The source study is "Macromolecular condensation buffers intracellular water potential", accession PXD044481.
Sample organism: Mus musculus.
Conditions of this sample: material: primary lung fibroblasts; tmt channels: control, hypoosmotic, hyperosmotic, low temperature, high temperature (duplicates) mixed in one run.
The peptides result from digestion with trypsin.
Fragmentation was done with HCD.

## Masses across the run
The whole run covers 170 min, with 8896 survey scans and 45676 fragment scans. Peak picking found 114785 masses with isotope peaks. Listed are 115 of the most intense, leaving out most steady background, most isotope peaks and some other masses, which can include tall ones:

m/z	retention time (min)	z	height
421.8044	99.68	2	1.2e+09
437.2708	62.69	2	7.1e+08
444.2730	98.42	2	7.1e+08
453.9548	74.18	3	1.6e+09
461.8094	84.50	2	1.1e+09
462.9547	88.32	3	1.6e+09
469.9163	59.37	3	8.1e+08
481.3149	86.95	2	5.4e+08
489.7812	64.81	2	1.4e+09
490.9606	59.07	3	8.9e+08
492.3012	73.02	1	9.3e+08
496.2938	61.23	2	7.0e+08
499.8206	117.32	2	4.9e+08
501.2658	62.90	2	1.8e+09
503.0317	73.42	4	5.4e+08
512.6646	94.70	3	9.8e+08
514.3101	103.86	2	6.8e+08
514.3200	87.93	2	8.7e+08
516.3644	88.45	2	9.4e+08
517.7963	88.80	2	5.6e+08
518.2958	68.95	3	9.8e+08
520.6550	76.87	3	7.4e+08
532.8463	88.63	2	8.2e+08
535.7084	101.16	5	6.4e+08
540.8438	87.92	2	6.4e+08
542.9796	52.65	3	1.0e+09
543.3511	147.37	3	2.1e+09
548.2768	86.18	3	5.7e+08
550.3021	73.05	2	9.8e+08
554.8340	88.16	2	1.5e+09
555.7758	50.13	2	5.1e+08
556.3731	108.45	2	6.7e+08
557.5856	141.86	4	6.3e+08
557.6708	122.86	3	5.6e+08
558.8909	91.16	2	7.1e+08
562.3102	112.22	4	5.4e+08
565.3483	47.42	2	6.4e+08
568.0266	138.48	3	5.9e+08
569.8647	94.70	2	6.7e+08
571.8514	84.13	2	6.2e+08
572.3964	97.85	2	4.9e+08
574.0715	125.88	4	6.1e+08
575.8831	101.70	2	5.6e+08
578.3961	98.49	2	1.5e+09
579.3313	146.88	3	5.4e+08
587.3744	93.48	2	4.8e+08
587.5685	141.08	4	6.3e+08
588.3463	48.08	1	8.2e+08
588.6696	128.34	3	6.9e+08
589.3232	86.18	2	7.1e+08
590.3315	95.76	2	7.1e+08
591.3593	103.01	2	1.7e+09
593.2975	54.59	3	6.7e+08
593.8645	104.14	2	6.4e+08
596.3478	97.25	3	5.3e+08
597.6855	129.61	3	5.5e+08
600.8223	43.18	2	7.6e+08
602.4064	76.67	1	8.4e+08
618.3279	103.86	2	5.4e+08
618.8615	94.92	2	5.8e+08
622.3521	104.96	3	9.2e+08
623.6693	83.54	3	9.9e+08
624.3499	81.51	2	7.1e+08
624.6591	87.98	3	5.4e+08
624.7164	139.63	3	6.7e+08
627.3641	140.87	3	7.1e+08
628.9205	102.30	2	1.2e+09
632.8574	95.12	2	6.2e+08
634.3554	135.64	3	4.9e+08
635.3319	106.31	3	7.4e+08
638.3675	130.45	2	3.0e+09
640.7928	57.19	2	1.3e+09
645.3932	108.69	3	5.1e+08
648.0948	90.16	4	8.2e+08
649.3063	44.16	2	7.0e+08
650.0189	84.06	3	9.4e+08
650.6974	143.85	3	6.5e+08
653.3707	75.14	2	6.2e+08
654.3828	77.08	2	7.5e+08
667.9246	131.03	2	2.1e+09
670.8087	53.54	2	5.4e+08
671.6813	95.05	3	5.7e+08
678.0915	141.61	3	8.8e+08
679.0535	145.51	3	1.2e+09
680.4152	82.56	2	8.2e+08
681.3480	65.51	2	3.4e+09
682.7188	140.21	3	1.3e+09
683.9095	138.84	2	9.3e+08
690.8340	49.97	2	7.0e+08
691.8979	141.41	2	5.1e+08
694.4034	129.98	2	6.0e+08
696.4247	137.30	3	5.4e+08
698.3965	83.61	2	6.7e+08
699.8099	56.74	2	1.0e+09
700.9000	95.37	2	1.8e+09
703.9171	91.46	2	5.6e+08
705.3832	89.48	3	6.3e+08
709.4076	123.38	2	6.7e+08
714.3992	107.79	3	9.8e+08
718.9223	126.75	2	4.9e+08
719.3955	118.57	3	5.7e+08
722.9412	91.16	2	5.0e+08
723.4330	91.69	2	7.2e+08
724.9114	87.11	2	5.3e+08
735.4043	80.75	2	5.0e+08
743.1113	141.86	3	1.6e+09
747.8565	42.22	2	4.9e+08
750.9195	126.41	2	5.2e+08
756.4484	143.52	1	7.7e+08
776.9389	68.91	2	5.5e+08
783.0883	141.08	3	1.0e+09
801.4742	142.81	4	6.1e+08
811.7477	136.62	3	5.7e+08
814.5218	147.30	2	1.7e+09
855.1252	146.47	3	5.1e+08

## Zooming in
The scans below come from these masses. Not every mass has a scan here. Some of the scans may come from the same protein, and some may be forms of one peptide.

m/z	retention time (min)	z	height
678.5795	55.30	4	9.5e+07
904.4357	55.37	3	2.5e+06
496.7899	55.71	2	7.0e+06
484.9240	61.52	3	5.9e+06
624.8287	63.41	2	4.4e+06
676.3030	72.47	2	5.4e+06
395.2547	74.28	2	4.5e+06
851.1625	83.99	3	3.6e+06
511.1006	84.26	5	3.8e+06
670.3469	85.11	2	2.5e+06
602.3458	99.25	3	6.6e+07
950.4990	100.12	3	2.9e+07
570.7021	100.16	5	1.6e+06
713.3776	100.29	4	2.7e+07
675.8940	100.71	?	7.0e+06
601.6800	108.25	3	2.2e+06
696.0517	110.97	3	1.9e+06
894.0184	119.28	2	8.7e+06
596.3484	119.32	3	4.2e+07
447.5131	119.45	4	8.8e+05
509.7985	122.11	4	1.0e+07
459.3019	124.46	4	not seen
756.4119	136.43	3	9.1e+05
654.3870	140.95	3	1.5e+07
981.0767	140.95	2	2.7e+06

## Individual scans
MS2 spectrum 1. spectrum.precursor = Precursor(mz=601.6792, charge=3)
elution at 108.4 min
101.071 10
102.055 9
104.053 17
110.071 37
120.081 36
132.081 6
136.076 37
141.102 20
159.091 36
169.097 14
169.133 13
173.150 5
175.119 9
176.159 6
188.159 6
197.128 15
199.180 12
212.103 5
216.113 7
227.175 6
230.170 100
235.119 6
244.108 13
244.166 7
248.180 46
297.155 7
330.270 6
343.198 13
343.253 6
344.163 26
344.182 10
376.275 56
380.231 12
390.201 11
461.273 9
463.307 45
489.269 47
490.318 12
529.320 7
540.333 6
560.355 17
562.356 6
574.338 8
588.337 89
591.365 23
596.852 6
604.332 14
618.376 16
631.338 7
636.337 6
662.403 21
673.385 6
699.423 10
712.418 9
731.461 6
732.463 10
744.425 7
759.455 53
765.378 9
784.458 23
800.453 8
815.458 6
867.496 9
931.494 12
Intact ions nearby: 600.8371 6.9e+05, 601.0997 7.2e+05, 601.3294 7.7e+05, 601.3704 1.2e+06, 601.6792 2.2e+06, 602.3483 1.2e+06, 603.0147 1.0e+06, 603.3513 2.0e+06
Possible identities:
#1 (tmt)-MGAVPVM(ox)IPAQSK(tmt): confident
Ion assignments:
- 101.07: imm. Q
- 104.05: imm. M
- 230.17: tag ion
- 297.16: PAQ internal
- 344.16: PVM(ox) internal
- 376.28: y1
- 380.23: y5²⁺
- 461.27: a3
- 463.31: y2
- 489.27: b3
- 574.34: y3-NH3
- 588.34: b4
- 591.37: y3
- 662.40: y4
- 759.46: y5
- 784.46: b6
- 867.50: b7-CH4SO
- 931.49: b7

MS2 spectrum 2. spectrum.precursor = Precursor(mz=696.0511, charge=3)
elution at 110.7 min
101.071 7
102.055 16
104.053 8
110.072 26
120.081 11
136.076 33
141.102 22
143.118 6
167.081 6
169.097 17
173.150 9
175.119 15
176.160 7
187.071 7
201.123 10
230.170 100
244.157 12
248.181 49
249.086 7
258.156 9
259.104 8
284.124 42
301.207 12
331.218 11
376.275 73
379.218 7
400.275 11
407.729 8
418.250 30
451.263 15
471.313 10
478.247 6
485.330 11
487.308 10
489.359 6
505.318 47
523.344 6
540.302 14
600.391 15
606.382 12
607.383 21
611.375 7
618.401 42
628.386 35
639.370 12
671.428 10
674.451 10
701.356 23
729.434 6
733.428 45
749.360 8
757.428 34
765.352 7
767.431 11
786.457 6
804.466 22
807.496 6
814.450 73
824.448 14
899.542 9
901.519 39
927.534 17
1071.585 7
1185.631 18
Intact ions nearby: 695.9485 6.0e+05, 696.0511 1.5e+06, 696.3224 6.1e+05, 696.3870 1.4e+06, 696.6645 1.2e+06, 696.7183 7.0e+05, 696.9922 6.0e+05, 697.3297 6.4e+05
Possible identities:
#1 (tmt)-TSPIEGLSGNPADLEK(tmt): confident
Ion assignments:
- 102.06: imm. E
- 141.10: PA-CO internal
- 169.10: PA internal
- 187.07: EG internal
- 201.12: LS internal
- 230.17: tag ion
- 244.16: y2-H2O²⁺
- 259.10: SGN internal
- 284.12: PAD internal
- 331.22: b1
- 376.28: y1
- 418.25: b2
- 451.26: y6²⁺
- 487.31: a3
- 505.32: y2
- 600.39: y3-H2O
- 618.40: y3
- 628.39: b4
- 729.43: a5
- 733.43: y4
- 757.43: b5
- 786.46: y5-H2O
- 804.47: y5
- 814.45: b6
- 899.54: a7
- 901.52: y6
- 927.53: b7
- 1071.59: b9
- 1185.63: b10

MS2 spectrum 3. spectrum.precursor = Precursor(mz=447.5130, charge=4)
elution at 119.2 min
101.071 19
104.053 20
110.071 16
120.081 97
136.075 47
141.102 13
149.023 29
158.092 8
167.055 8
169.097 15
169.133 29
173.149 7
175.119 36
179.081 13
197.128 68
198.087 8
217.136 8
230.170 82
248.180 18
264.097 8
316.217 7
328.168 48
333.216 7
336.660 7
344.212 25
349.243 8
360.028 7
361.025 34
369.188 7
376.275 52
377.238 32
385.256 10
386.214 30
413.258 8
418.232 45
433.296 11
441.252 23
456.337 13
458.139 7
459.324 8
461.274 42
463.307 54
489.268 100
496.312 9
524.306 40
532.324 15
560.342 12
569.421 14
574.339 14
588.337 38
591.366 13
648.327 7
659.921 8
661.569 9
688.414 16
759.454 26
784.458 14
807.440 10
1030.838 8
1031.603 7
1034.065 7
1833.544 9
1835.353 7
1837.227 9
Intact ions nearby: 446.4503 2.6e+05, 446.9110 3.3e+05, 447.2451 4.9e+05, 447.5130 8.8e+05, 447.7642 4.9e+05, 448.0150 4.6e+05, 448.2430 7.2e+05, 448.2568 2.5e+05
Relative to scan 1, this peptide measures about 15.99 Da lighter. Shared peaks include that scan's b3, b4, b6, y1, y2, y3 and y5.
Possible identities:
#1 (tmt)-MGAVPVMIPAQSK(tmt): confident
Ion assignments:
- 101.07: imm. Q
- 104.05: imm. M
- 230.17: tag ion
- 328.17: PVM internal
- 333.22: a1
- 376.28: y1
- 418.23: b2
- 441.25: PVMI internal
- 461.27: a3
- 463.31: y2
- 489.27: b3
- 560.34: a4
- 574.34: y3-NH3
- 588.34: b4
- 591.37: y3
- 759.45: y5
- 784.46: b6

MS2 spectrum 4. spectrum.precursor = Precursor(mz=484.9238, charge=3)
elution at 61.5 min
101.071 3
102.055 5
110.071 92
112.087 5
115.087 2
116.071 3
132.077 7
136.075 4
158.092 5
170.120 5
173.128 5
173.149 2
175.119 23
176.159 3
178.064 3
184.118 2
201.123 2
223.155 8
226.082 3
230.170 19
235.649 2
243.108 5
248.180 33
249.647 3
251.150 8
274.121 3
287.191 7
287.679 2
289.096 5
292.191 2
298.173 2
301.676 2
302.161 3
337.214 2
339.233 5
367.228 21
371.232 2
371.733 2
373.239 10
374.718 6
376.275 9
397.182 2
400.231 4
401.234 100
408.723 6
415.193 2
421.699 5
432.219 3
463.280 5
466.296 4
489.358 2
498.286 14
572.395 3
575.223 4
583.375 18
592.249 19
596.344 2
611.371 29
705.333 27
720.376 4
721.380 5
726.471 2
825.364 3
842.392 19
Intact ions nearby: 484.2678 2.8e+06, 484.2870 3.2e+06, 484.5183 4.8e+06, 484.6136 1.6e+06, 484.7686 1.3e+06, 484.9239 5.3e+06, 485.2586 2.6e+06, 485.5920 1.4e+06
Possible identities:
#1 (tmt)-GNPLHLC(cam)QER: confident
Ion assignments:
- 101.07: imm. Q
- 102.06: imm. E
- 110.07: imm. H
- 112.09: imm. R-NH3
- 158.09: y1-NH3
- 175.12: y1
- 223.16: LH-CO internal
- 230.17: tag ion
- 251.15: LH internal
- 274.12: LC(cam) internal
- 287.19: b1
- 289.10: C(cam)Q internal
- 373.24: a2
- 374.72: b5²⁺
- 401.23: b2
- 415.19: y3-NH3
- 421.70: y6²⁺
- 432.22: y3
- 498.29: b3
- 575.22: y4-NH3
- 583.38: a4
- 592.25: y4
- 611.37: b4
- 705.33: y5
- 825.36: y6-NH3
- 842.39: y6

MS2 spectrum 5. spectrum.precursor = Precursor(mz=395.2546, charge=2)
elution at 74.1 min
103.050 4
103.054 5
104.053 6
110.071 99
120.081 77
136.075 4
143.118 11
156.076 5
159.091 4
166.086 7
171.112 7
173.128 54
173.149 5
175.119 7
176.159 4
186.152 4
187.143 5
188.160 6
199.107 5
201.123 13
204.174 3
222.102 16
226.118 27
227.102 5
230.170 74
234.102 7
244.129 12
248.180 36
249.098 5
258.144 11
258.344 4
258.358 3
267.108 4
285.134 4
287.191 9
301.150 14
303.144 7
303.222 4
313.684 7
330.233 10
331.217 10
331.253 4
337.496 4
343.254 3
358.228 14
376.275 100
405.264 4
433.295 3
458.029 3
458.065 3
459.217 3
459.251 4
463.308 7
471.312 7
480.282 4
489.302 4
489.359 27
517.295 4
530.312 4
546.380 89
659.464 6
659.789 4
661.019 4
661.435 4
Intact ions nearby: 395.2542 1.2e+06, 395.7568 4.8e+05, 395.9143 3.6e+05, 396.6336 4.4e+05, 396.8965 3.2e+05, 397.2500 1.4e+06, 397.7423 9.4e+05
Possible identities: unknown

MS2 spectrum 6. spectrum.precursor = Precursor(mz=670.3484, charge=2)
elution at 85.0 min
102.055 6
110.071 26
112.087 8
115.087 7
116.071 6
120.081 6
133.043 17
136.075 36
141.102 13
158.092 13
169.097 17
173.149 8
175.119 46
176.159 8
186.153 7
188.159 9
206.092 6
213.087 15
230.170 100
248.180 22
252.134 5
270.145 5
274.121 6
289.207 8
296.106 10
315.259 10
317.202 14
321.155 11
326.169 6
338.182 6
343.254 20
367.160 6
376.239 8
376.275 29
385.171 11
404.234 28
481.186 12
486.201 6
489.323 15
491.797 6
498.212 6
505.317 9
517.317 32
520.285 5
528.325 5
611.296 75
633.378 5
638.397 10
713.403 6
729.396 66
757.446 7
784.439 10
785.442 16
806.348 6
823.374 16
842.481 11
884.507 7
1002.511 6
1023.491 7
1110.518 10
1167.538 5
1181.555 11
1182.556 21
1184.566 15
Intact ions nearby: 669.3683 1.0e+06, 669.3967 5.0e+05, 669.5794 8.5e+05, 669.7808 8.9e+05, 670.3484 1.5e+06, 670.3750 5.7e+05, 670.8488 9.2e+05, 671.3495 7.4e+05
Possible identities:
#1 (tmt)-SSLPDIC(cam)YR: confident
Ion assignments:
- 112.09: imm. R-NH3
- 133.04: imm. C(cam)
- 136.08: imm. Y
- 158.09: y1-NH3
- 175.12: y1
- 213.09: PD internal
- 230.17: tag ion
- 274.12: IC(cam) internal
- 289.21: a1
- 317.20: b1
- 321.16: y2-NH3
- 326.17: LPD internal
- 338.18: y2
- 376.24: a2
- 404.23: b2
- 481.19: y3-NH3
- 486.20: PDIC(cam) internal
- 489.32: a3
- 498.21: y3
- 517.32: b3
- 611.30: y4
- 729.40: b5
- 806.35: y6-NH3
- 823.37: y6
- 842.48: b6
- 1002.51: b7
- 1023.49: y8

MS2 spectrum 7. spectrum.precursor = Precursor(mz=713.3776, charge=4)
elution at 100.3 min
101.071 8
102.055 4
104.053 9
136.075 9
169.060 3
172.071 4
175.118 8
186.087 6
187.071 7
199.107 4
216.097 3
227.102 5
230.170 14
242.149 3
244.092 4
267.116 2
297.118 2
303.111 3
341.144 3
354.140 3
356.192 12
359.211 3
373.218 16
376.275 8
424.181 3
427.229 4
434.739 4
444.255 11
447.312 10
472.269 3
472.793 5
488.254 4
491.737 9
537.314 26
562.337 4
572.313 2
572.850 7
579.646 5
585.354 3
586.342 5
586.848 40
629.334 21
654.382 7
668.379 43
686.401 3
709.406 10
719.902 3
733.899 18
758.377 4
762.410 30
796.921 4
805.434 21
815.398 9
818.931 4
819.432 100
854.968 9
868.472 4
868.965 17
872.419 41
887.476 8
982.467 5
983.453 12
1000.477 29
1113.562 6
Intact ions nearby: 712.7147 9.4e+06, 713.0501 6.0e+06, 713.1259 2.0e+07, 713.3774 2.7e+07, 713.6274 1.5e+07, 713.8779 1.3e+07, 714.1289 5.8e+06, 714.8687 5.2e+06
Possible identities:
#1 (tmt)-EEVK(tmt)EVYMGNVIQGGEGQAPTR via the M+1 peak: confident
Ion assignments:
- 101.07: imm. Q
- 102.06: imm. E
- 104.05: imm. M
- 136.08: imm. Y
- 169.06: GE-H2O internal
- 172.07: GN internal
- 175.12: y1
- 186.09: QG internal
- 187.07: GE internal
- 199.11: PT internal
- 230.17: tag ion
- 242.15: IQ internal
- 244.09: GGE internal
- 303.11: MGN internal
- 356.19: y3-NH3
- 359.21: b1
- 373.22: y3
- 427.23: y4-NH3
- 444.26: y4
- 472.79: b4²⁺
- 488.25: b2
- 491.74: y10-H2O²⁺
- 537.31: b5²⁺
- 572.31: y5
- 586.85: b6²⁺
- 629.33: y6
- 668.38: b7²⁺
- 733.90: b8²⁺
- 758.38: y7
- 762.41: b9²⁺
- 815.40: y8
- 819.43: b10²⁺
- 868.97: b11²⁺
- 872.42: y9
- 982.47: y10-H2O
- 983.45: y10-NH3
- 1000.48: y10
- 1113.56: y11

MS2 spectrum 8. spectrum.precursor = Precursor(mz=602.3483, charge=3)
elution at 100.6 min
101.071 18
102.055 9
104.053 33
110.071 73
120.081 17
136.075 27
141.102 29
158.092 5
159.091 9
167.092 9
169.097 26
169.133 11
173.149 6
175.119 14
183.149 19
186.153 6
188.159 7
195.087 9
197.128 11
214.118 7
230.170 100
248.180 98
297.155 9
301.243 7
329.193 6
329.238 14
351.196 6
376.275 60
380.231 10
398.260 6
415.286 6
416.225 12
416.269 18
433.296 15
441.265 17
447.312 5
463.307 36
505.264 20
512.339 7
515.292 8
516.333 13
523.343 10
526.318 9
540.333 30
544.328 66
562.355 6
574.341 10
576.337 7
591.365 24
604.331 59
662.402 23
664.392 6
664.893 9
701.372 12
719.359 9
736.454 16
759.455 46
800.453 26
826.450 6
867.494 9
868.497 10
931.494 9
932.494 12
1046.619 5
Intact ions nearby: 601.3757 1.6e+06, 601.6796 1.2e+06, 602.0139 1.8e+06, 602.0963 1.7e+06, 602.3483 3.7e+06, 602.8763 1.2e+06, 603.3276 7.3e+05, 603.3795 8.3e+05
Possible identities:
#1 (tmt)-M(ox)GAVPVMIPAQSK(tmt) via the M+2 peak: confident
Ion assignments:
- 101.07: imm. Q
- 104.05: imm. M
- 230.17: tag ion
- 297.16: PAQ internal
- 376.28: y1
- 380.23: y5²⁺
- 441.27: b3-CH4SO
- 463.31: y2
- 505.26: b3
- 540.33: b4-CH4SO
- 574.34: y3-NH3
- 576.34: a4
- 591.37: y3
- 604.33: b4
- 662.40: y4
- 736.45: b6-CH4SO
- 759.46: y5
- 800.45: b6
- 867.49: b7-CH4SO
- 868.50: b7-CH4SO M+1
- 931.49: b7
- 932.49: b7 M+1

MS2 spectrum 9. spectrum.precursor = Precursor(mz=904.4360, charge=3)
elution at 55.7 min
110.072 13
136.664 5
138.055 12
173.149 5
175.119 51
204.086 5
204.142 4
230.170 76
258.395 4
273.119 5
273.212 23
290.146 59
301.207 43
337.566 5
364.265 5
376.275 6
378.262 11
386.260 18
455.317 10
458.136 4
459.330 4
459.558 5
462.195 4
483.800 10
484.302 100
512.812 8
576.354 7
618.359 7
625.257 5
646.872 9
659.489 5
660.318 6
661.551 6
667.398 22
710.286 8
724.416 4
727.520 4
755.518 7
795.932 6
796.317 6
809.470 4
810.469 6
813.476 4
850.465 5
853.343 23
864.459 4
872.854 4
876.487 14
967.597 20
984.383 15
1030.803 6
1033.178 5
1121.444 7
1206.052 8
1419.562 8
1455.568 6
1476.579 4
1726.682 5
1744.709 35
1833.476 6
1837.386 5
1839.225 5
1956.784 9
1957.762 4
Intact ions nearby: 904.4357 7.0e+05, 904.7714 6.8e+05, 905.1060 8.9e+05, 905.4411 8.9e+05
Possible identities:
#1 (tmt)-APK(tmt)PDGPGGGPGGSHMGGNYGDDR: confident
Ion assignments:
- 110.07: imm. H
- 175.12: y1
- 230.17: tag ion
- 273.12: y2-NH3
- 273.21: a1
- 290.15: y2
- 301.21: b1
- 378.26: b3²⁺
- 455.32: PK(tmt) internal
- 462.20: y4
- 484.30: b5²⁺
- 512.81: b6²⁺
- 618.36: b9²⁺
- 625.26: y5
- 646.87: b10²⁺
- 667.40: PK(tmt)PD internal
- 710.29: y14²⁺
- 724.42: PK(tmt)PDG internal
- 727.52: a3
- 755.52: b3
- 795.93: b14²⁺
- 796.32: y7
- 853.34: y8
- 864.46: b15²⁺
- 872.85: y19²⁺
- 967.60: b5
- 984.38: y9
- 1121.44: y10
- 1206.05: y23²⁺
- 1419.56: y14
- 1476.58: y15
- 1726.68: y19-H2O
- 1744.71: y19
- 1956.78: y21

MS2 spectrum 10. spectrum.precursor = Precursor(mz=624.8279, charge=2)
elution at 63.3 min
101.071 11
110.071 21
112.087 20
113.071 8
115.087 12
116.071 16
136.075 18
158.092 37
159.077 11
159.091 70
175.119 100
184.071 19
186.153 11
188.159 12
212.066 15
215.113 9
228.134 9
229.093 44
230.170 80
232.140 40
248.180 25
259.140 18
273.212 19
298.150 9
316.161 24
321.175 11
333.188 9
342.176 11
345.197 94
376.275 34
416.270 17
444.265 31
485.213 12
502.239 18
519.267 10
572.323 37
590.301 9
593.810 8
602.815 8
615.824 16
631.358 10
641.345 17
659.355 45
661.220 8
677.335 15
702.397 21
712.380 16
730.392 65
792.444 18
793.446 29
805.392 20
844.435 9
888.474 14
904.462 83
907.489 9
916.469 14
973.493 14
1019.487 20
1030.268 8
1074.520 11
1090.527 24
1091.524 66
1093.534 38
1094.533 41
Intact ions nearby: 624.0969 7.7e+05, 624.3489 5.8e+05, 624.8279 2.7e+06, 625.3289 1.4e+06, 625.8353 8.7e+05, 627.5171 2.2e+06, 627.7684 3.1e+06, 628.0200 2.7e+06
Possible identities:
#1 (tmt)-DVQSAWGTR: confident
Ion assignments:
- 101.07: imm. Q
- 112.09: imm. R-NH3
- 158.09: y1-NH3
- 159.08: SA internal
- 159.09: imm. W
- 175.12: y1
- 228.13: VQ internal
- 230.17: tag ion
- 259.14: y2-NH3
- 316.16: y3-NH3
- 333.19: y3
- 345.20: b1
- 416.27: a2
- 444.27: b2
- 502.24: y4-NH3
- 519.27: y4
- 572.32: b3
- 590.30: y5
- 615.82: precursor-H2O²⁺
- 631.36: a4
- 641.35: b4-H2O
- 659.36: b4
- 677.34: y6
- 702.40: a5
- 712.38: b5-H2O
- 730.39: b5
- 805.39: y7
- 888.47: a6
- 904.46: y8
- 916.47: b6
- 973.49: b7

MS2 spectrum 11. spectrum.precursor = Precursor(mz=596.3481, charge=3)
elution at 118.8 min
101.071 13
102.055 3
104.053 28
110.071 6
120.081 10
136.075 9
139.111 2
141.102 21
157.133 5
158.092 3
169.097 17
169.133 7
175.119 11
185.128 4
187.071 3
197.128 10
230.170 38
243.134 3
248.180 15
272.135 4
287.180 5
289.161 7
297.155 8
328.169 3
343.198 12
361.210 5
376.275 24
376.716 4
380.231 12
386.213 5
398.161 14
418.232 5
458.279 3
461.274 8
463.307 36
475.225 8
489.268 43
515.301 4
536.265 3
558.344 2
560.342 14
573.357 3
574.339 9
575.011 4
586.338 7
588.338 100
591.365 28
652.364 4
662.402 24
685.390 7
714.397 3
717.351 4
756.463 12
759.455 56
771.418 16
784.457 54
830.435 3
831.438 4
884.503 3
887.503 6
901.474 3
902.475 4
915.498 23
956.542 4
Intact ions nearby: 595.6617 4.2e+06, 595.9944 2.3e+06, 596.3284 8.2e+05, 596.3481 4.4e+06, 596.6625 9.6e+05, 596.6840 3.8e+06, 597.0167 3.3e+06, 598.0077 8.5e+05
Same neutral mass as scan 3, at another charge and at about the same time. Recurring here: that scan's b2, b3, b4, b6, y1, y2, y3 and y5.
Possible identities:
#1 (tmt)-MGAVPVMIPAQSK(tmt): confident
Ion assignments:
- 101.07: imm. Q
- 104.05: imm. M
- 141.10: PA-CO internal
- 169.10: PA internal
- 169.13: VP-CO internal
- 197.13: VP internal
- 230.17: tag ion
- 287.18: y3-H2O²⁺
- 297.16: PAQ internal
- 328.17: PVM internal
- 361.21: b1
- 376.28: y1
- 380.23: y5²⁺
- 418.23: b2
- 461.27: a3
- 463.31: y2
- 489.27: b3
- 560.34: a4
- 573.36: y3-H2O
- 574.34: y3-NH3
- 588.34: b4
- 591.37: y3
- 662.40: y4
- 685.39: b5
- 756.46: a6
- 759.46: y5
- 784.46: b6
- 887.50: a7
- 915.50: b7
Looks chimeric with: (tmt)-LDGAQGLALEIGENR, charge 3, m/z 595.66; its peaks: y1 175.12, y2 289.16, b2 458.28, y4 475.23, b3 515.30, b4 586.34, b5 714.40, y6 717.35, b6 771.42, y7 830.44, b7 884.50, y8 901.47

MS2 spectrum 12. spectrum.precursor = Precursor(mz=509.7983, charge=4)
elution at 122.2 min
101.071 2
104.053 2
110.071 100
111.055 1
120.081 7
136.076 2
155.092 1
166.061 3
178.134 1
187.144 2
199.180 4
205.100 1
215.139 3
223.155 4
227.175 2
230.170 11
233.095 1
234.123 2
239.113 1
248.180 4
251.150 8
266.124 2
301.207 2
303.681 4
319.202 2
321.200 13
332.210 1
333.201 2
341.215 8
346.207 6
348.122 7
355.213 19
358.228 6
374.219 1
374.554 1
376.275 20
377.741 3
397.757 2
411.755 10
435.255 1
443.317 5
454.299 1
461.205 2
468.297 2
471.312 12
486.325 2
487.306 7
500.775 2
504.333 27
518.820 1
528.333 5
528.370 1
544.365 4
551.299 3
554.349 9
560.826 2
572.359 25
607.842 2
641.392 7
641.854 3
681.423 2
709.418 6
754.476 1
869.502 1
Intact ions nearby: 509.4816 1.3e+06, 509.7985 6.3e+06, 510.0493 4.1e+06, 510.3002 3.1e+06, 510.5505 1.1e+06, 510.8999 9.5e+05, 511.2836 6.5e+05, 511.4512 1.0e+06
Possible identities:
#1 (tmt)-AGLTHIITMDLHQK(tmt): possible
#2 (tmt)-AGLTHLITMDLHQK(tmt): possible
Ion assignments under the best match:
- 101.07: imm. Q
- 104.05: imm. M
- 110.07: imm. H
- 187.14: LT-CO internal
- 199.18: II-CO internal
- 205.10: TM-CO internal
- 215.14: LT internal
- 223.16: HI-CO internal
- 227.18: II internal
- 230.17: tag ion
- 233.10: TM internal
- 239.11: TH internal
- 251.15: HI internal
- 266.12: HQ internal
- 301.21: b1
- 321.20: y3²⁺
- 346.21: b5-H2O²⁺
- 348.12: TMD internal
- 355.21: b5²⁺
- 358.23: b2
- 376.28: y1
- 377.74: y4²⁺
- 411.76: b6²⁺
- 435.26: y5²⁺
- 443.32: a3
- 461.21: ITMD internal
- 468.30: b7²⁺
- 471.31: b3
- 486.33: y2-H2O
- 487.31: y2-NH3
- 500.78: y6²⁺
- 504.33: y2
- 518.82: b8²⁺
- 544.37: a4
- 551.30: y7²⁺
- 554.35: b4-H2O
- 572.36: b4
- 607.84: y8²⁺
- 641.39: y3
- 641.85: b10²⁺
- 681.42: a5
- 709.42: b5
- 754.48: y4
- 869.50: y5

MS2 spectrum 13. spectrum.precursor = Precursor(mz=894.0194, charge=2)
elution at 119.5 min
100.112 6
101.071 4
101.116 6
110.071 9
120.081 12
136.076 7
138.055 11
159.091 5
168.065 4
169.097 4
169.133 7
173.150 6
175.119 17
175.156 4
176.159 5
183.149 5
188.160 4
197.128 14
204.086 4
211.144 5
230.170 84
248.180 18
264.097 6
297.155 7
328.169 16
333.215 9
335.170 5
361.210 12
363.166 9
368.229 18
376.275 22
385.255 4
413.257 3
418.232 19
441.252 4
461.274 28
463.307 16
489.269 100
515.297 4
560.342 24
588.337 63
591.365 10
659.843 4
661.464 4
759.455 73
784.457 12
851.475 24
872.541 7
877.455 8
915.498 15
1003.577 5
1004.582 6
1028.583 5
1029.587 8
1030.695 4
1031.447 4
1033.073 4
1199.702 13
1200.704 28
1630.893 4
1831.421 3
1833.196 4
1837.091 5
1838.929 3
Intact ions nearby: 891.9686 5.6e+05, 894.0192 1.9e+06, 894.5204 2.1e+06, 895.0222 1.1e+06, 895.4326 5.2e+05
Same neutral mass as scan 3, in a different charge state and at about the same time. The peaks in common include scan 3's b2, b3, b4, b6, y1, y2, y3 and y5.
Possible identities:
#1 (tmt)-MGAVPVMIPAQSK(tmt): confident
Ion assignments:
- 101.07: imm. Q
- 169.10: PA internal
- 169.13: VP-CO internal
- 183.15: IP-CO internal
- 197.13: VP internal
- 211.14: IP internal
- 230.17: tag ion
- 297.16: PAQ internal
- 328.17: PVM internal
- 333.22: a1
- 361.21: b1
- 376.28: y1
- 418.23: b2
- 441.25: PVMI internal
- 461.27: a3
- 463.31: y2
- 489.27: b3
- 560.34: a4
- 588.34: b4
- 591.37: y3
- 759.46: y5
- 784.46: b6
- 872.54: y6
- 915.50: b7
- 1003.58: y7
- 1004.58: y7 M+1
- 1028.58: b8
- 1199.70: y9

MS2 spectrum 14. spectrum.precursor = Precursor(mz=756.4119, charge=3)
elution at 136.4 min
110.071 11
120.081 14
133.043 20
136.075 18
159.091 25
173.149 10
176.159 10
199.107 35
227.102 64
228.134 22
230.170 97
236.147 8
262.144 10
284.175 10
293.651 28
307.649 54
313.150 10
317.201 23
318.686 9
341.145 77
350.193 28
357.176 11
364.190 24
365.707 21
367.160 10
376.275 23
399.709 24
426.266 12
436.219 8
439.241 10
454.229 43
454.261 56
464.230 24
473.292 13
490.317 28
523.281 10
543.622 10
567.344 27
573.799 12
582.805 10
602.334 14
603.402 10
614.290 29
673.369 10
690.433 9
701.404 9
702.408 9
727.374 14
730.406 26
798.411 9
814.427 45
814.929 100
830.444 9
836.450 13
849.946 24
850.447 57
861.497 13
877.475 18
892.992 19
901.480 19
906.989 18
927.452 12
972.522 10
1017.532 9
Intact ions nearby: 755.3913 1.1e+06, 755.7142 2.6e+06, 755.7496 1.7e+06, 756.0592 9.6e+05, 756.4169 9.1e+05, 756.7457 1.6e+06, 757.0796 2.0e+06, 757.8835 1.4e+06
Possible identities:
#1 (tmt)-SHLYFWTLEGNSLNK(tmt): confident
Ion assignments:
- 110.07: imm. H
- 120.08: imm. F
- 136.08: imm. Y
- 159.09: imm. W
- 230.17: tag ion
- 284.18: b3²⁺
- 317.20: b1
- 365.71: b4²⁺
- 376.28: y1
- 426.27: a2
- 439.24: b5²⁺
- 454.26: b2
- 473.29: y2-NH3
- 490.32: y2
- 567.34: b3
- 573.80: b7-H2O²⁺
- 582.81: b7²⁺
- 603.40: y3
- 690.43: y4
- 702.41: a4
- 730.41: b4
- 861.50: y6
- 877.48: b5
- 972.52: y7-H2O

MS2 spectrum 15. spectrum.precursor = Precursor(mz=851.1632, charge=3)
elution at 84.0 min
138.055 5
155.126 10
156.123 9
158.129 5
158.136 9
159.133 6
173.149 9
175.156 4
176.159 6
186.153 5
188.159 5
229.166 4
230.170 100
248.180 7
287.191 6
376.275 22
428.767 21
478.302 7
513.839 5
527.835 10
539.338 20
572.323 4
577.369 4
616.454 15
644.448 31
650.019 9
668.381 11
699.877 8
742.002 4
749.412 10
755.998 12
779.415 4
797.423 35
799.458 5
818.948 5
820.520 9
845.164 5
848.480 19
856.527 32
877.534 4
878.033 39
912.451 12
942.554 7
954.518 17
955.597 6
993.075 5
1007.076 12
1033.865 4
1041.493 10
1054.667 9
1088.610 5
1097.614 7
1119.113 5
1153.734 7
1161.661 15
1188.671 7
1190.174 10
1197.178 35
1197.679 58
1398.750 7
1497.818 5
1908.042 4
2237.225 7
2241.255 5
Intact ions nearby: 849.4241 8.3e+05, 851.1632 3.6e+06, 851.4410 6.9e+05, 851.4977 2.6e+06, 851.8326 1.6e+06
Possible identities:
#1 (tmt)-GK(tmt)PDVVVK(tmt)EDEEYK(tmt): confident
Ion assignments:
- 230.17: tag ion
- 287.19: b1
- 376.28: y1
- 428.77: b4²⁺
- 478.30: b5²⁺
- 527.84: b6²⁺
- 539.34: y2
- 577.37: b7²⁺
- 616.45: a2
- 644.45: b2
- 668.38: y3
- 699.88: y7²⁺
- 749.41: y8²⁺
- 756.00: b8²⁺
- 779.42: y4-H2O
- 797.42: y4
- 820.52: b9²⁺
- 845.16: precursor-H2O³⁺
- 848.48: y10²⁺
- 856.53: b4
- 878.03: b10²⁺
- 912.45: y5
- 942.55: b11²⁺
- 954.52: y12²⁺
- 955.60: b5
- 1007.08: b12²⁺
- 1041.49: y6
- 1054.67: b6
- 1088.61: b13²⁺
- 1153.73: b7
- 1398.75: y7
- 1497.82: y8
- 1908.04: y12

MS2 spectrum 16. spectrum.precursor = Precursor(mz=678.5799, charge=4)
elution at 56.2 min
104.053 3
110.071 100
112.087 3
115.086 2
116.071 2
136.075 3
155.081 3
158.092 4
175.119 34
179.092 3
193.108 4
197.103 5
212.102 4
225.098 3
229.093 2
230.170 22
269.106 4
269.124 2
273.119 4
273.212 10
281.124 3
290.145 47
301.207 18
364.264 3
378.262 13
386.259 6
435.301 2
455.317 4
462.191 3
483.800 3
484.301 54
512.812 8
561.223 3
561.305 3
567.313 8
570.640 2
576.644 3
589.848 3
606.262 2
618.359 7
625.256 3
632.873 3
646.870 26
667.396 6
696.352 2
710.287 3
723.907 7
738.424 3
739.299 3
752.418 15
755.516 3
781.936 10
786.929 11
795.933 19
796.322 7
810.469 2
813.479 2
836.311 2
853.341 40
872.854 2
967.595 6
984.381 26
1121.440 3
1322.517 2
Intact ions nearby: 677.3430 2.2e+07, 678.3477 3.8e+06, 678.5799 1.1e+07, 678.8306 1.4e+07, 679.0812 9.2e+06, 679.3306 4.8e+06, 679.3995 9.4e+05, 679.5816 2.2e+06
The same neutral mass as scan 9, at another charge. Recurring here: that scan's y4, y5, y7, y8, y9, y10, y14²⁺ and y19²⁺.
Possible identities:
#1 (tmt)-APK(tmt)PDGPGGGPGGSHMGGNYGDDR: confident
Ion assignments:
- 104.05: imm. M
- 110.07: imm. H
- 112.09: imm. R-NH3
- 136.08: imm. Y
- 155.08: GP internal
- 158.09: y1-NH3
- 175.12: y1
- 197.10: SH-CO internal
- 212.10: GPG internal
- 225.10: SH internal
- 229.09: GGN internal
- 230.17: tag ion
- 269.11: HM internal
- 269.12: GPGG internal
- 273.12: y2-NH3
- 273.21: a1
- 290.15: y2
- 301.21: b1
- 378.26: b3²⁺
- 455.32: PK(tmt) internal
- 462.19: y4
- 484.30: b5²⁺
- 512.81: b6²⁺
- 561.22: y10²⁺
- 576.64: b15³⁺
- 589.85: b8²⁺
- 618.36: b9²⁺
- 625.26: y5
- 646.87: b10²⁺
- 667.40: PK(tmt)PD internal
- 696.35: b19³⁺
- 710.29: y14²⁺
- 723.91: b12²⁺
- 739.30: y6
- 752.42: b13²⁺
- 755.52: b3
- 786.93: b14-H2O²⁺
- 795.93: b14²⁺
- 796.32: y7
- 836.31: y8-NH3
- 853.34: y8
- 872.85: y19²⁺
- 967.60: b5
- 984.38: y9
- 1121.44: y10
- 1322.52: y13

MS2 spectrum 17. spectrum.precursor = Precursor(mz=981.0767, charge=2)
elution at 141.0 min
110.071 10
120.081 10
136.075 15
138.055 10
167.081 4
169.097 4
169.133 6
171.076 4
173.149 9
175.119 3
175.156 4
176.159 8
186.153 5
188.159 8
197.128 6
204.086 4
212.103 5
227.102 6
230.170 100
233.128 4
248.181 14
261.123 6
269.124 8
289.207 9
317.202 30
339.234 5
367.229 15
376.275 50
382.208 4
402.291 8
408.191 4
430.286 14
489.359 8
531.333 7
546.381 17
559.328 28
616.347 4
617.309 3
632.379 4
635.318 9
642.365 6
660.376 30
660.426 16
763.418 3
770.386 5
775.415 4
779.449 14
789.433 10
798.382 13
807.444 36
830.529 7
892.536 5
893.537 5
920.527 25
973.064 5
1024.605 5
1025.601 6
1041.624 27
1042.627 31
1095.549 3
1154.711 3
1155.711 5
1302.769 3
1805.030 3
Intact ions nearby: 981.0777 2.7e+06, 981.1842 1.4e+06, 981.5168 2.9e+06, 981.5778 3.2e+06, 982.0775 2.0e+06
Possible identities:
#1 (tmt)-SLETFLPNGINGIK(tmt): confident
Ion assignments:
- 120.08: imm. F
- 212.10: PN internal
- 230.17: tag ion
- 269.12: PNG internal
- 289.21: a1
- 317.20: b1
- 376.28: y1
- 382.21: LPNG internal
- 402.29: a2
- 430.29: b2
- 489.36: y2
- 531.33: a3
- 546.38: y3
- 559.33: b3
- 632.38: a4
- 642.37: b4-H2O
- 660.38: b4
- 660.43: y4
- 779.45: a5
- 789.43: b5-H2O
- 807.44: b5
- 830.53: y6
- 892.54: a6
- 893.54: a6 M+1
- 920.53: b6
- 1024.61: y8-NH3
- 1025.60: y8-NH3 M+1
- 1041.62: y8
- 1042.63: y8 M+1
- 1154.71: y9

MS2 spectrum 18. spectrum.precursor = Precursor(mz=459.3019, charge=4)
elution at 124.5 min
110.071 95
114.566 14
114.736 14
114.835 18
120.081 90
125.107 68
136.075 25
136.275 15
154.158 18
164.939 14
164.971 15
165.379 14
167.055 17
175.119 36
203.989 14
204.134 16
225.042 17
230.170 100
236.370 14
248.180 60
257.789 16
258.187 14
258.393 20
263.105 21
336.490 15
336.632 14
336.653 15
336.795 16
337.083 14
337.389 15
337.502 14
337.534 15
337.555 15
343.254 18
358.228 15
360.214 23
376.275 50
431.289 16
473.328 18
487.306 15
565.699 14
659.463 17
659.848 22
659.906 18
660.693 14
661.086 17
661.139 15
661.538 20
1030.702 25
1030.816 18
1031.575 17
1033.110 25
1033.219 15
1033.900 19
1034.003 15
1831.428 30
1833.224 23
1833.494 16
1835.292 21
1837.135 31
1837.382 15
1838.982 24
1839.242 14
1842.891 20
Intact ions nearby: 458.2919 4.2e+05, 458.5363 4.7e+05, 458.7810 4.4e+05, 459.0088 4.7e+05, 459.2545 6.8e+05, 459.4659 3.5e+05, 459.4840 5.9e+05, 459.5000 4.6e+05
Possible identities: no peptide assigned

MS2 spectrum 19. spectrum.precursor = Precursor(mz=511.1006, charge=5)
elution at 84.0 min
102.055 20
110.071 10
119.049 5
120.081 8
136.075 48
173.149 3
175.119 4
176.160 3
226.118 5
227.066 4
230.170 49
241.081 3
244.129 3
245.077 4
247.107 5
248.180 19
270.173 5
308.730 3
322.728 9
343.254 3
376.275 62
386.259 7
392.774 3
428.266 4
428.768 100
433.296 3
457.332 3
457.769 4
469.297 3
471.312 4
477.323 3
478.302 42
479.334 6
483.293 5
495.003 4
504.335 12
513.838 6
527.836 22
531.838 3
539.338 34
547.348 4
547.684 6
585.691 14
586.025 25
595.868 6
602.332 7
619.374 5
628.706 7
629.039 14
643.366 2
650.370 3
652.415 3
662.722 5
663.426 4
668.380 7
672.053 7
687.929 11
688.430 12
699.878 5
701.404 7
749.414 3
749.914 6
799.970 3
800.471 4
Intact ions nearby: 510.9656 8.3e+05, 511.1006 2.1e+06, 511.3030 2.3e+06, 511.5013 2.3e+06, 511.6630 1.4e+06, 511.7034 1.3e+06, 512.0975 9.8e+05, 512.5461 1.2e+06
Same neutral mass as scan 15, at another charge and at about the same time. Shared peaks include scan 15's b4²⁺, b5²⁺, b6²⁺, y1, y2, y3, y7²⁺ and y8²⁺.
Possible identities:
#1 (tmt)-GK(tmt)PDVVVK(tmt)EDEEYK(tmt): confident
Ion assignments:
- 102.06: imm. E
- 136.08: imm. Y
- 227.07: ED-H2O internal
- 230.17: tag ion
- 245.08: ED internal
- 270.17: y2²⁺
- 322.73: b2²⁺
- 376.28: y1
- 428.77: b4²⁺
- 457.33: VK(tmt) internal
- 469.30: b5-H2O²⁺
- 478.30: b5²⁺
- 504.34: b8³⁺
- 527.84: b6²⁺
- 539.34: y2
- 547.35: b9³⁺
- 547.68: b9³⁺ M+1
- 585.69: b10³⁺
- 586.03: b10³⁺ M+1
- 602.33: K(tmt)ED internal
- 628.71: b11³⁺
- 629.04: b11³⁺ M+1
- 650.37: y3-H2O
- 668.38: y3
- 699.88: y7²⁺
- 701.40: VK(tmt)ED internal
- 749.41: y8²⁺

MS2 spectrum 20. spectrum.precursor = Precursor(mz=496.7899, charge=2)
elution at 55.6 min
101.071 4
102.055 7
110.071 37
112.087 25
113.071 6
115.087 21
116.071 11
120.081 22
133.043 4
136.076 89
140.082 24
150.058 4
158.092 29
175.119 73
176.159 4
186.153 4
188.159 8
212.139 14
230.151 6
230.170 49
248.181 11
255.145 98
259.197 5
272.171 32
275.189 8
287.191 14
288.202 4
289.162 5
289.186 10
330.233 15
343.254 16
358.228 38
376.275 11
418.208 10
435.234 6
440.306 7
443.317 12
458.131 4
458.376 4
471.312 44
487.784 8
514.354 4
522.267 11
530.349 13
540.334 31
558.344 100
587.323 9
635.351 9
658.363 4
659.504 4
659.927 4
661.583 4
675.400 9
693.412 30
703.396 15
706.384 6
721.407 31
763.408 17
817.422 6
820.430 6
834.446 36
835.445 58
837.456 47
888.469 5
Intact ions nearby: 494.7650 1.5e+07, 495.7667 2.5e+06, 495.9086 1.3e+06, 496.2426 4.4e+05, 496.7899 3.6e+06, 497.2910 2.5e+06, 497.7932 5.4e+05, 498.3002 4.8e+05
Possible identities:
#1 (tmt)-GAISYPR: confident
Ion assignments:
- 112.09: imm. R-NH3
- 136.08: imm. Y
- 158.09: y1-NH3
- 175.12: y1
- 230.17: tag ion
- 255.15: y2-NH3
- 259.20: a1
- 272.17: y2
- 287.19: b1
- 330.23: a2
- 358.23: b2
- 418.21: y3-NH3
- 435.23: y3
- 443.32: a3
- 471.31: b3
- 487.78: precursor-H2O²⁺
- 522.27: y4
- 530.35: a4
- 540.33: b4-H2O
- 558.34: b4
- 635.35: y5
- 693.41: a5
- 703.40: b5-H2O
- 706.38: y6
- 721.41: b5

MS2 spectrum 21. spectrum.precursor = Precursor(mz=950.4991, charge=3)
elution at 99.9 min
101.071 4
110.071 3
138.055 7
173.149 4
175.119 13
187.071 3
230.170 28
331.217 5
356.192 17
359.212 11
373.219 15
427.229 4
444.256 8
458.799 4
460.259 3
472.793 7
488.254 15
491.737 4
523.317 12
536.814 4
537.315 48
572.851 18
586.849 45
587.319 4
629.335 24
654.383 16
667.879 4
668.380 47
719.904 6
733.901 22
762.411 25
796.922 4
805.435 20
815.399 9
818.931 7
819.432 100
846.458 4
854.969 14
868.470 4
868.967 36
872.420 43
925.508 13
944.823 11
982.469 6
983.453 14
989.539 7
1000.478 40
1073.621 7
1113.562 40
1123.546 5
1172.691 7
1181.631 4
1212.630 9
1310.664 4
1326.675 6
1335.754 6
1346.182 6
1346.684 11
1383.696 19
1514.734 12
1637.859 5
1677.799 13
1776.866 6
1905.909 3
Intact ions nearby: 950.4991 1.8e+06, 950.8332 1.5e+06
Possible identities:
#1 (tmt)-EEVK(tmt)EVYMGNVIQGGEGQAPTR: confident
Ion assignments:
- 101.07: imm. Q
- 175.12: y1
- 187.07: GE internal
- 230.17: tag ion
- 331.22: a1
- 356.19: y3-NH3
- 359.21: b1
- 373.22: y3
- 427.23: y4-NH3
- 444.26: y4
- 460.26: a2
- 472.79: b4²⁺
- 488.25: b2
- 491.74: y10-H2O²⁺
- 537.32: b5²⁺
- 586.85: b6²⁺
- 587.32: b3
- 629.34: y6
- 668.38: b7²⁺
- 733.90: b8²⁺
- 762.41: b9²⁺
- 815.40: y8
- 819.43: b10²⁺
- 868.97: b11²⁺
- 872.42: y9
- 925.51: b12²⁺
- 944.82: precursor-NH3³⁺
- 982.47: y10-H2O
- 983.45: y10-NH3
- 989.54: b13²⁺
- 1000.48: y10
- 1073.62: b5
- 1113.56: y11
- 1172.69: b6
- 1181.63: y20²⁺
- 1212.63: y12
- 1326.68: y13
- 1335.75: b7
- 1383.70: y14
- 1514.73: y15
- 1637.86: b10
- 1677.80: y16
- 1776.87: y17
- 1905.91: y18

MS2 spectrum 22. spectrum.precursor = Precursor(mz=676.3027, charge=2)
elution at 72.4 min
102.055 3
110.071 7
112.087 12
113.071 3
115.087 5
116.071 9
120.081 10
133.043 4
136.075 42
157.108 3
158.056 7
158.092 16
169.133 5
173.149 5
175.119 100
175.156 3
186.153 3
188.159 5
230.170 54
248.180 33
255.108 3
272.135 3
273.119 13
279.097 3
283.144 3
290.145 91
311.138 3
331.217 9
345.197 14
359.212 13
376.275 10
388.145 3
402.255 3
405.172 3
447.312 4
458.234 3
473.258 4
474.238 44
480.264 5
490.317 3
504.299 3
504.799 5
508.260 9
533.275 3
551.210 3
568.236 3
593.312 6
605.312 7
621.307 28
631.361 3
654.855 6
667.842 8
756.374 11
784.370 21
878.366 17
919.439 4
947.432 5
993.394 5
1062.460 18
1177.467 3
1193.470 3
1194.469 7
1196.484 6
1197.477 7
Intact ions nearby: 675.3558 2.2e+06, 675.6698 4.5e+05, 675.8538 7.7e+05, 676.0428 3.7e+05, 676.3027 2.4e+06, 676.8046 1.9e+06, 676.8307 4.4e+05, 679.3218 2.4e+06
Possible identities:
#1 (tmt)-EDFYYDDR: confident
Ion assignments:
- 102.06: imm. E
- 112.09: imm. R-NH3
- 120.08: imm. F
- 136.08: imm. Y
- 157.11: y1-H2O
- 158.09: y1-NH3
- 175.12: y1
- 230.17: tag ion
- 272.14: y2-H2O
- 273.12: y2-NH3
- 279.10: YD internal
- 283.14: FY-CO internal
- 290.15: y2
- 311.14: FY internal
- 331.22: a1
- 359.21: b1
- 388.15: y3-NH3
- 405.17: y3
- 474.24: b2
- 551.21: y4-NH3
- 568.24: y4
- 593.31: a3
- 621.31: b3
- 756.37: a4
- 784.37: b4
- 878.37: y6
- 919.44: a5
- 947.43: b5
- 993.39: y7
- 1062.46: b6

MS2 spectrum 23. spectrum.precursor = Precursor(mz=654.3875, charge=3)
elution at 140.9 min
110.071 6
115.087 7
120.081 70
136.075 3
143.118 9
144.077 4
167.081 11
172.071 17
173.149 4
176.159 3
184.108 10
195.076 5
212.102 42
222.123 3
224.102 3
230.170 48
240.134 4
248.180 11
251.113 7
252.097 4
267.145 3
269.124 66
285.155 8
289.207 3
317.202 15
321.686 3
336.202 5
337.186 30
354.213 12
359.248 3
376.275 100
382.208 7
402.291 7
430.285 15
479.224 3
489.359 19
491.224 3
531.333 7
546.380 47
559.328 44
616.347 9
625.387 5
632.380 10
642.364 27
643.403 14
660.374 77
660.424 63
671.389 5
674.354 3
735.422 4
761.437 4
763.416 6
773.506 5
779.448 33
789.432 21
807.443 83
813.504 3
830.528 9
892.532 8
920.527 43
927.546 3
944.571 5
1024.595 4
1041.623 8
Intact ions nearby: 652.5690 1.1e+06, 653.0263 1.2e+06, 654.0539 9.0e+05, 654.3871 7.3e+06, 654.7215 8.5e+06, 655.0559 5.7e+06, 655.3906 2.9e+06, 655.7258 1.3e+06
Same neutral mass as scan 17, at another charge and at about the same time. The peaks in common include that scan's b5, b6, y1, y2, y3, y4, y6 and y8.
Possible identities:
#1 (tmt)-SLETFLPNGINGIK(tmt): confident
Ion assignments:
- 120.08: imm. F
- 144.08: NG-CO internal
- 172.07: NG internal
- 184.11: PN-CO internal
- 212.10: PN internal
- 230.17: tag ion
- 269.12: PNG internal
- 285.16: NGI internal
- 289.21: a1
- 317.20: b1
- 359.25: y1-NH3
- 376.28: y1
- 382.21: LPNG internal
- 402.29: a2
- 430.29: b2
- 489.36: y2
- 531.33: a3
- 546.38: y3
- 559.33: b3
- 632.38: a4
- 642.36: b4-H2O
- 660.37: b4
- 660.42: y4
- 773.51: y5
- 779.45: a5
- 789.43: b5-H2O
- 807.44: b5
- 813.50: y6-NH3
- 830.53: y6
- 892.53: a6
- 920.53: b6
- 927.55: y7-NH3
- 944.57: y7
- 1024.60: y8-NH3
- 1041.62: y8

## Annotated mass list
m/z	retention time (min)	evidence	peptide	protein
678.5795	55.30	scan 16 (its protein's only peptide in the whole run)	(tmt)-APK(tmt)PDGPGGGPGGSHMGGNYGDDR	Fus (rests on one peptide)
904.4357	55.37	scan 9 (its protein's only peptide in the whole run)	(tmt)-APK(tmt)PDGPGGGPGGSHMGGNYGDDR	Fus (rests on one peptide)
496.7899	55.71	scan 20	(tmt)-GAISYPR	Ubr2
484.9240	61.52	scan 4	(tmt)-GNPLHLC(cam)QER	Ubr2
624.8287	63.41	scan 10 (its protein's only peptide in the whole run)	(tmt)-DVQSAWGTR	Kif1b (rests on one peptide)
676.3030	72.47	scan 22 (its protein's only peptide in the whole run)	(tmt)-EDFYYDDR	Rbm7 (rests on one peptide)
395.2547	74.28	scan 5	unknown	-
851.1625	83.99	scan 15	(tmt)-GK(tmt)PDVVVK(tmt)EDEEYK(tmt)	Acat1
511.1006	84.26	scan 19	(tmt)-GK(tmt)PDVVVK(tmt)EDEEYK(tmt)	Acat1
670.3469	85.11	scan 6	(tmt)-SSLPDIC(cam)YR	Cnbp
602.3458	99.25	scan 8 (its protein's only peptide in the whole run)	(tmt)-M(ox)GAVPVMIPAQSK(tmt) via the M+2 peak	Cxadr (rests on one peptide)
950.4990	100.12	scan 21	(tmt)-EEVK(tmt)EVYMGNVIQGGEGQAPTR	Acat1
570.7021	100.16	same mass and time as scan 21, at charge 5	(tmt)-EEVK(tmt)EVYMGNVIQGGEGQAPTR	Acat1
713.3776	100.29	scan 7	(tmt)-EEVK(tmt)EVYMGNVIQGGEGQAPTR via the M+1 peak	Acat1
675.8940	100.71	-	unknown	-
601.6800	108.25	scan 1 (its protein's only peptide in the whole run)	(tmt)-MGAVPVM(ox)IPAQSK(tmt)	Cxadr (rests on one peptide)
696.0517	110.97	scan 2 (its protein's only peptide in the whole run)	(tmt)-TSPIEGLSGNPADLEK(tmt)	Atp2b4 (rests on one peptide)
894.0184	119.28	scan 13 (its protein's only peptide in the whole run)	(tmt)-MGAVPVMIPAQSK(tmt)	Cxadr (rests on one peptide)
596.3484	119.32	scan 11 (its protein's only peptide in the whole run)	(tmt)-MGAVPVMIPAQSK(tmt)	Cxadr (rests on one peptide)
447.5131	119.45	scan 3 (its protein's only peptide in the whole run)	(tmt)-MGAVPVMIPAQSK(tmt)	Cxadr (rests on one peptide)
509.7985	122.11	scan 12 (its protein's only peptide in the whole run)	(tmt)-AGLTHIITMDLHQK(tmt) (I or L uncertain)	Prpsap1 (or a close relative) (rests on one peptide)
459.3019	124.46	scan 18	unknown	-
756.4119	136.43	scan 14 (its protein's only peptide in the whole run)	(tmt)-SHLYFWTLEGNSLNK(tmt)	Eml1 (rests on one peptide)
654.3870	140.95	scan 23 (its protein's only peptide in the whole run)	(tmt)-SLETFLPNGINGIK(tmt)	Steap2 (rests on one peptide)
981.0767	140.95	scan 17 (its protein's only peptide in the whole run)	(tmt)-SLETFLPNGINGIK(tmt)	Steap2 (rests on one peptide)

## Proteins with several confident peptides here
- Scans 4 and 20: 2 peptides of E3 ubiquitin-protein ligase UBR2 (Ubr2, Q6WKZ8). These scans cover residues 1589-1595 and 1711-1720 of its 1755 residues.
- Scans 7, 15, 19 and 21: 2 peptides of Acetyl-CoA acetyltransferase, mitochondrial (Acat1, Q8QZT1). These scans cover residues 81-102 and 241-254 of its 424 residues.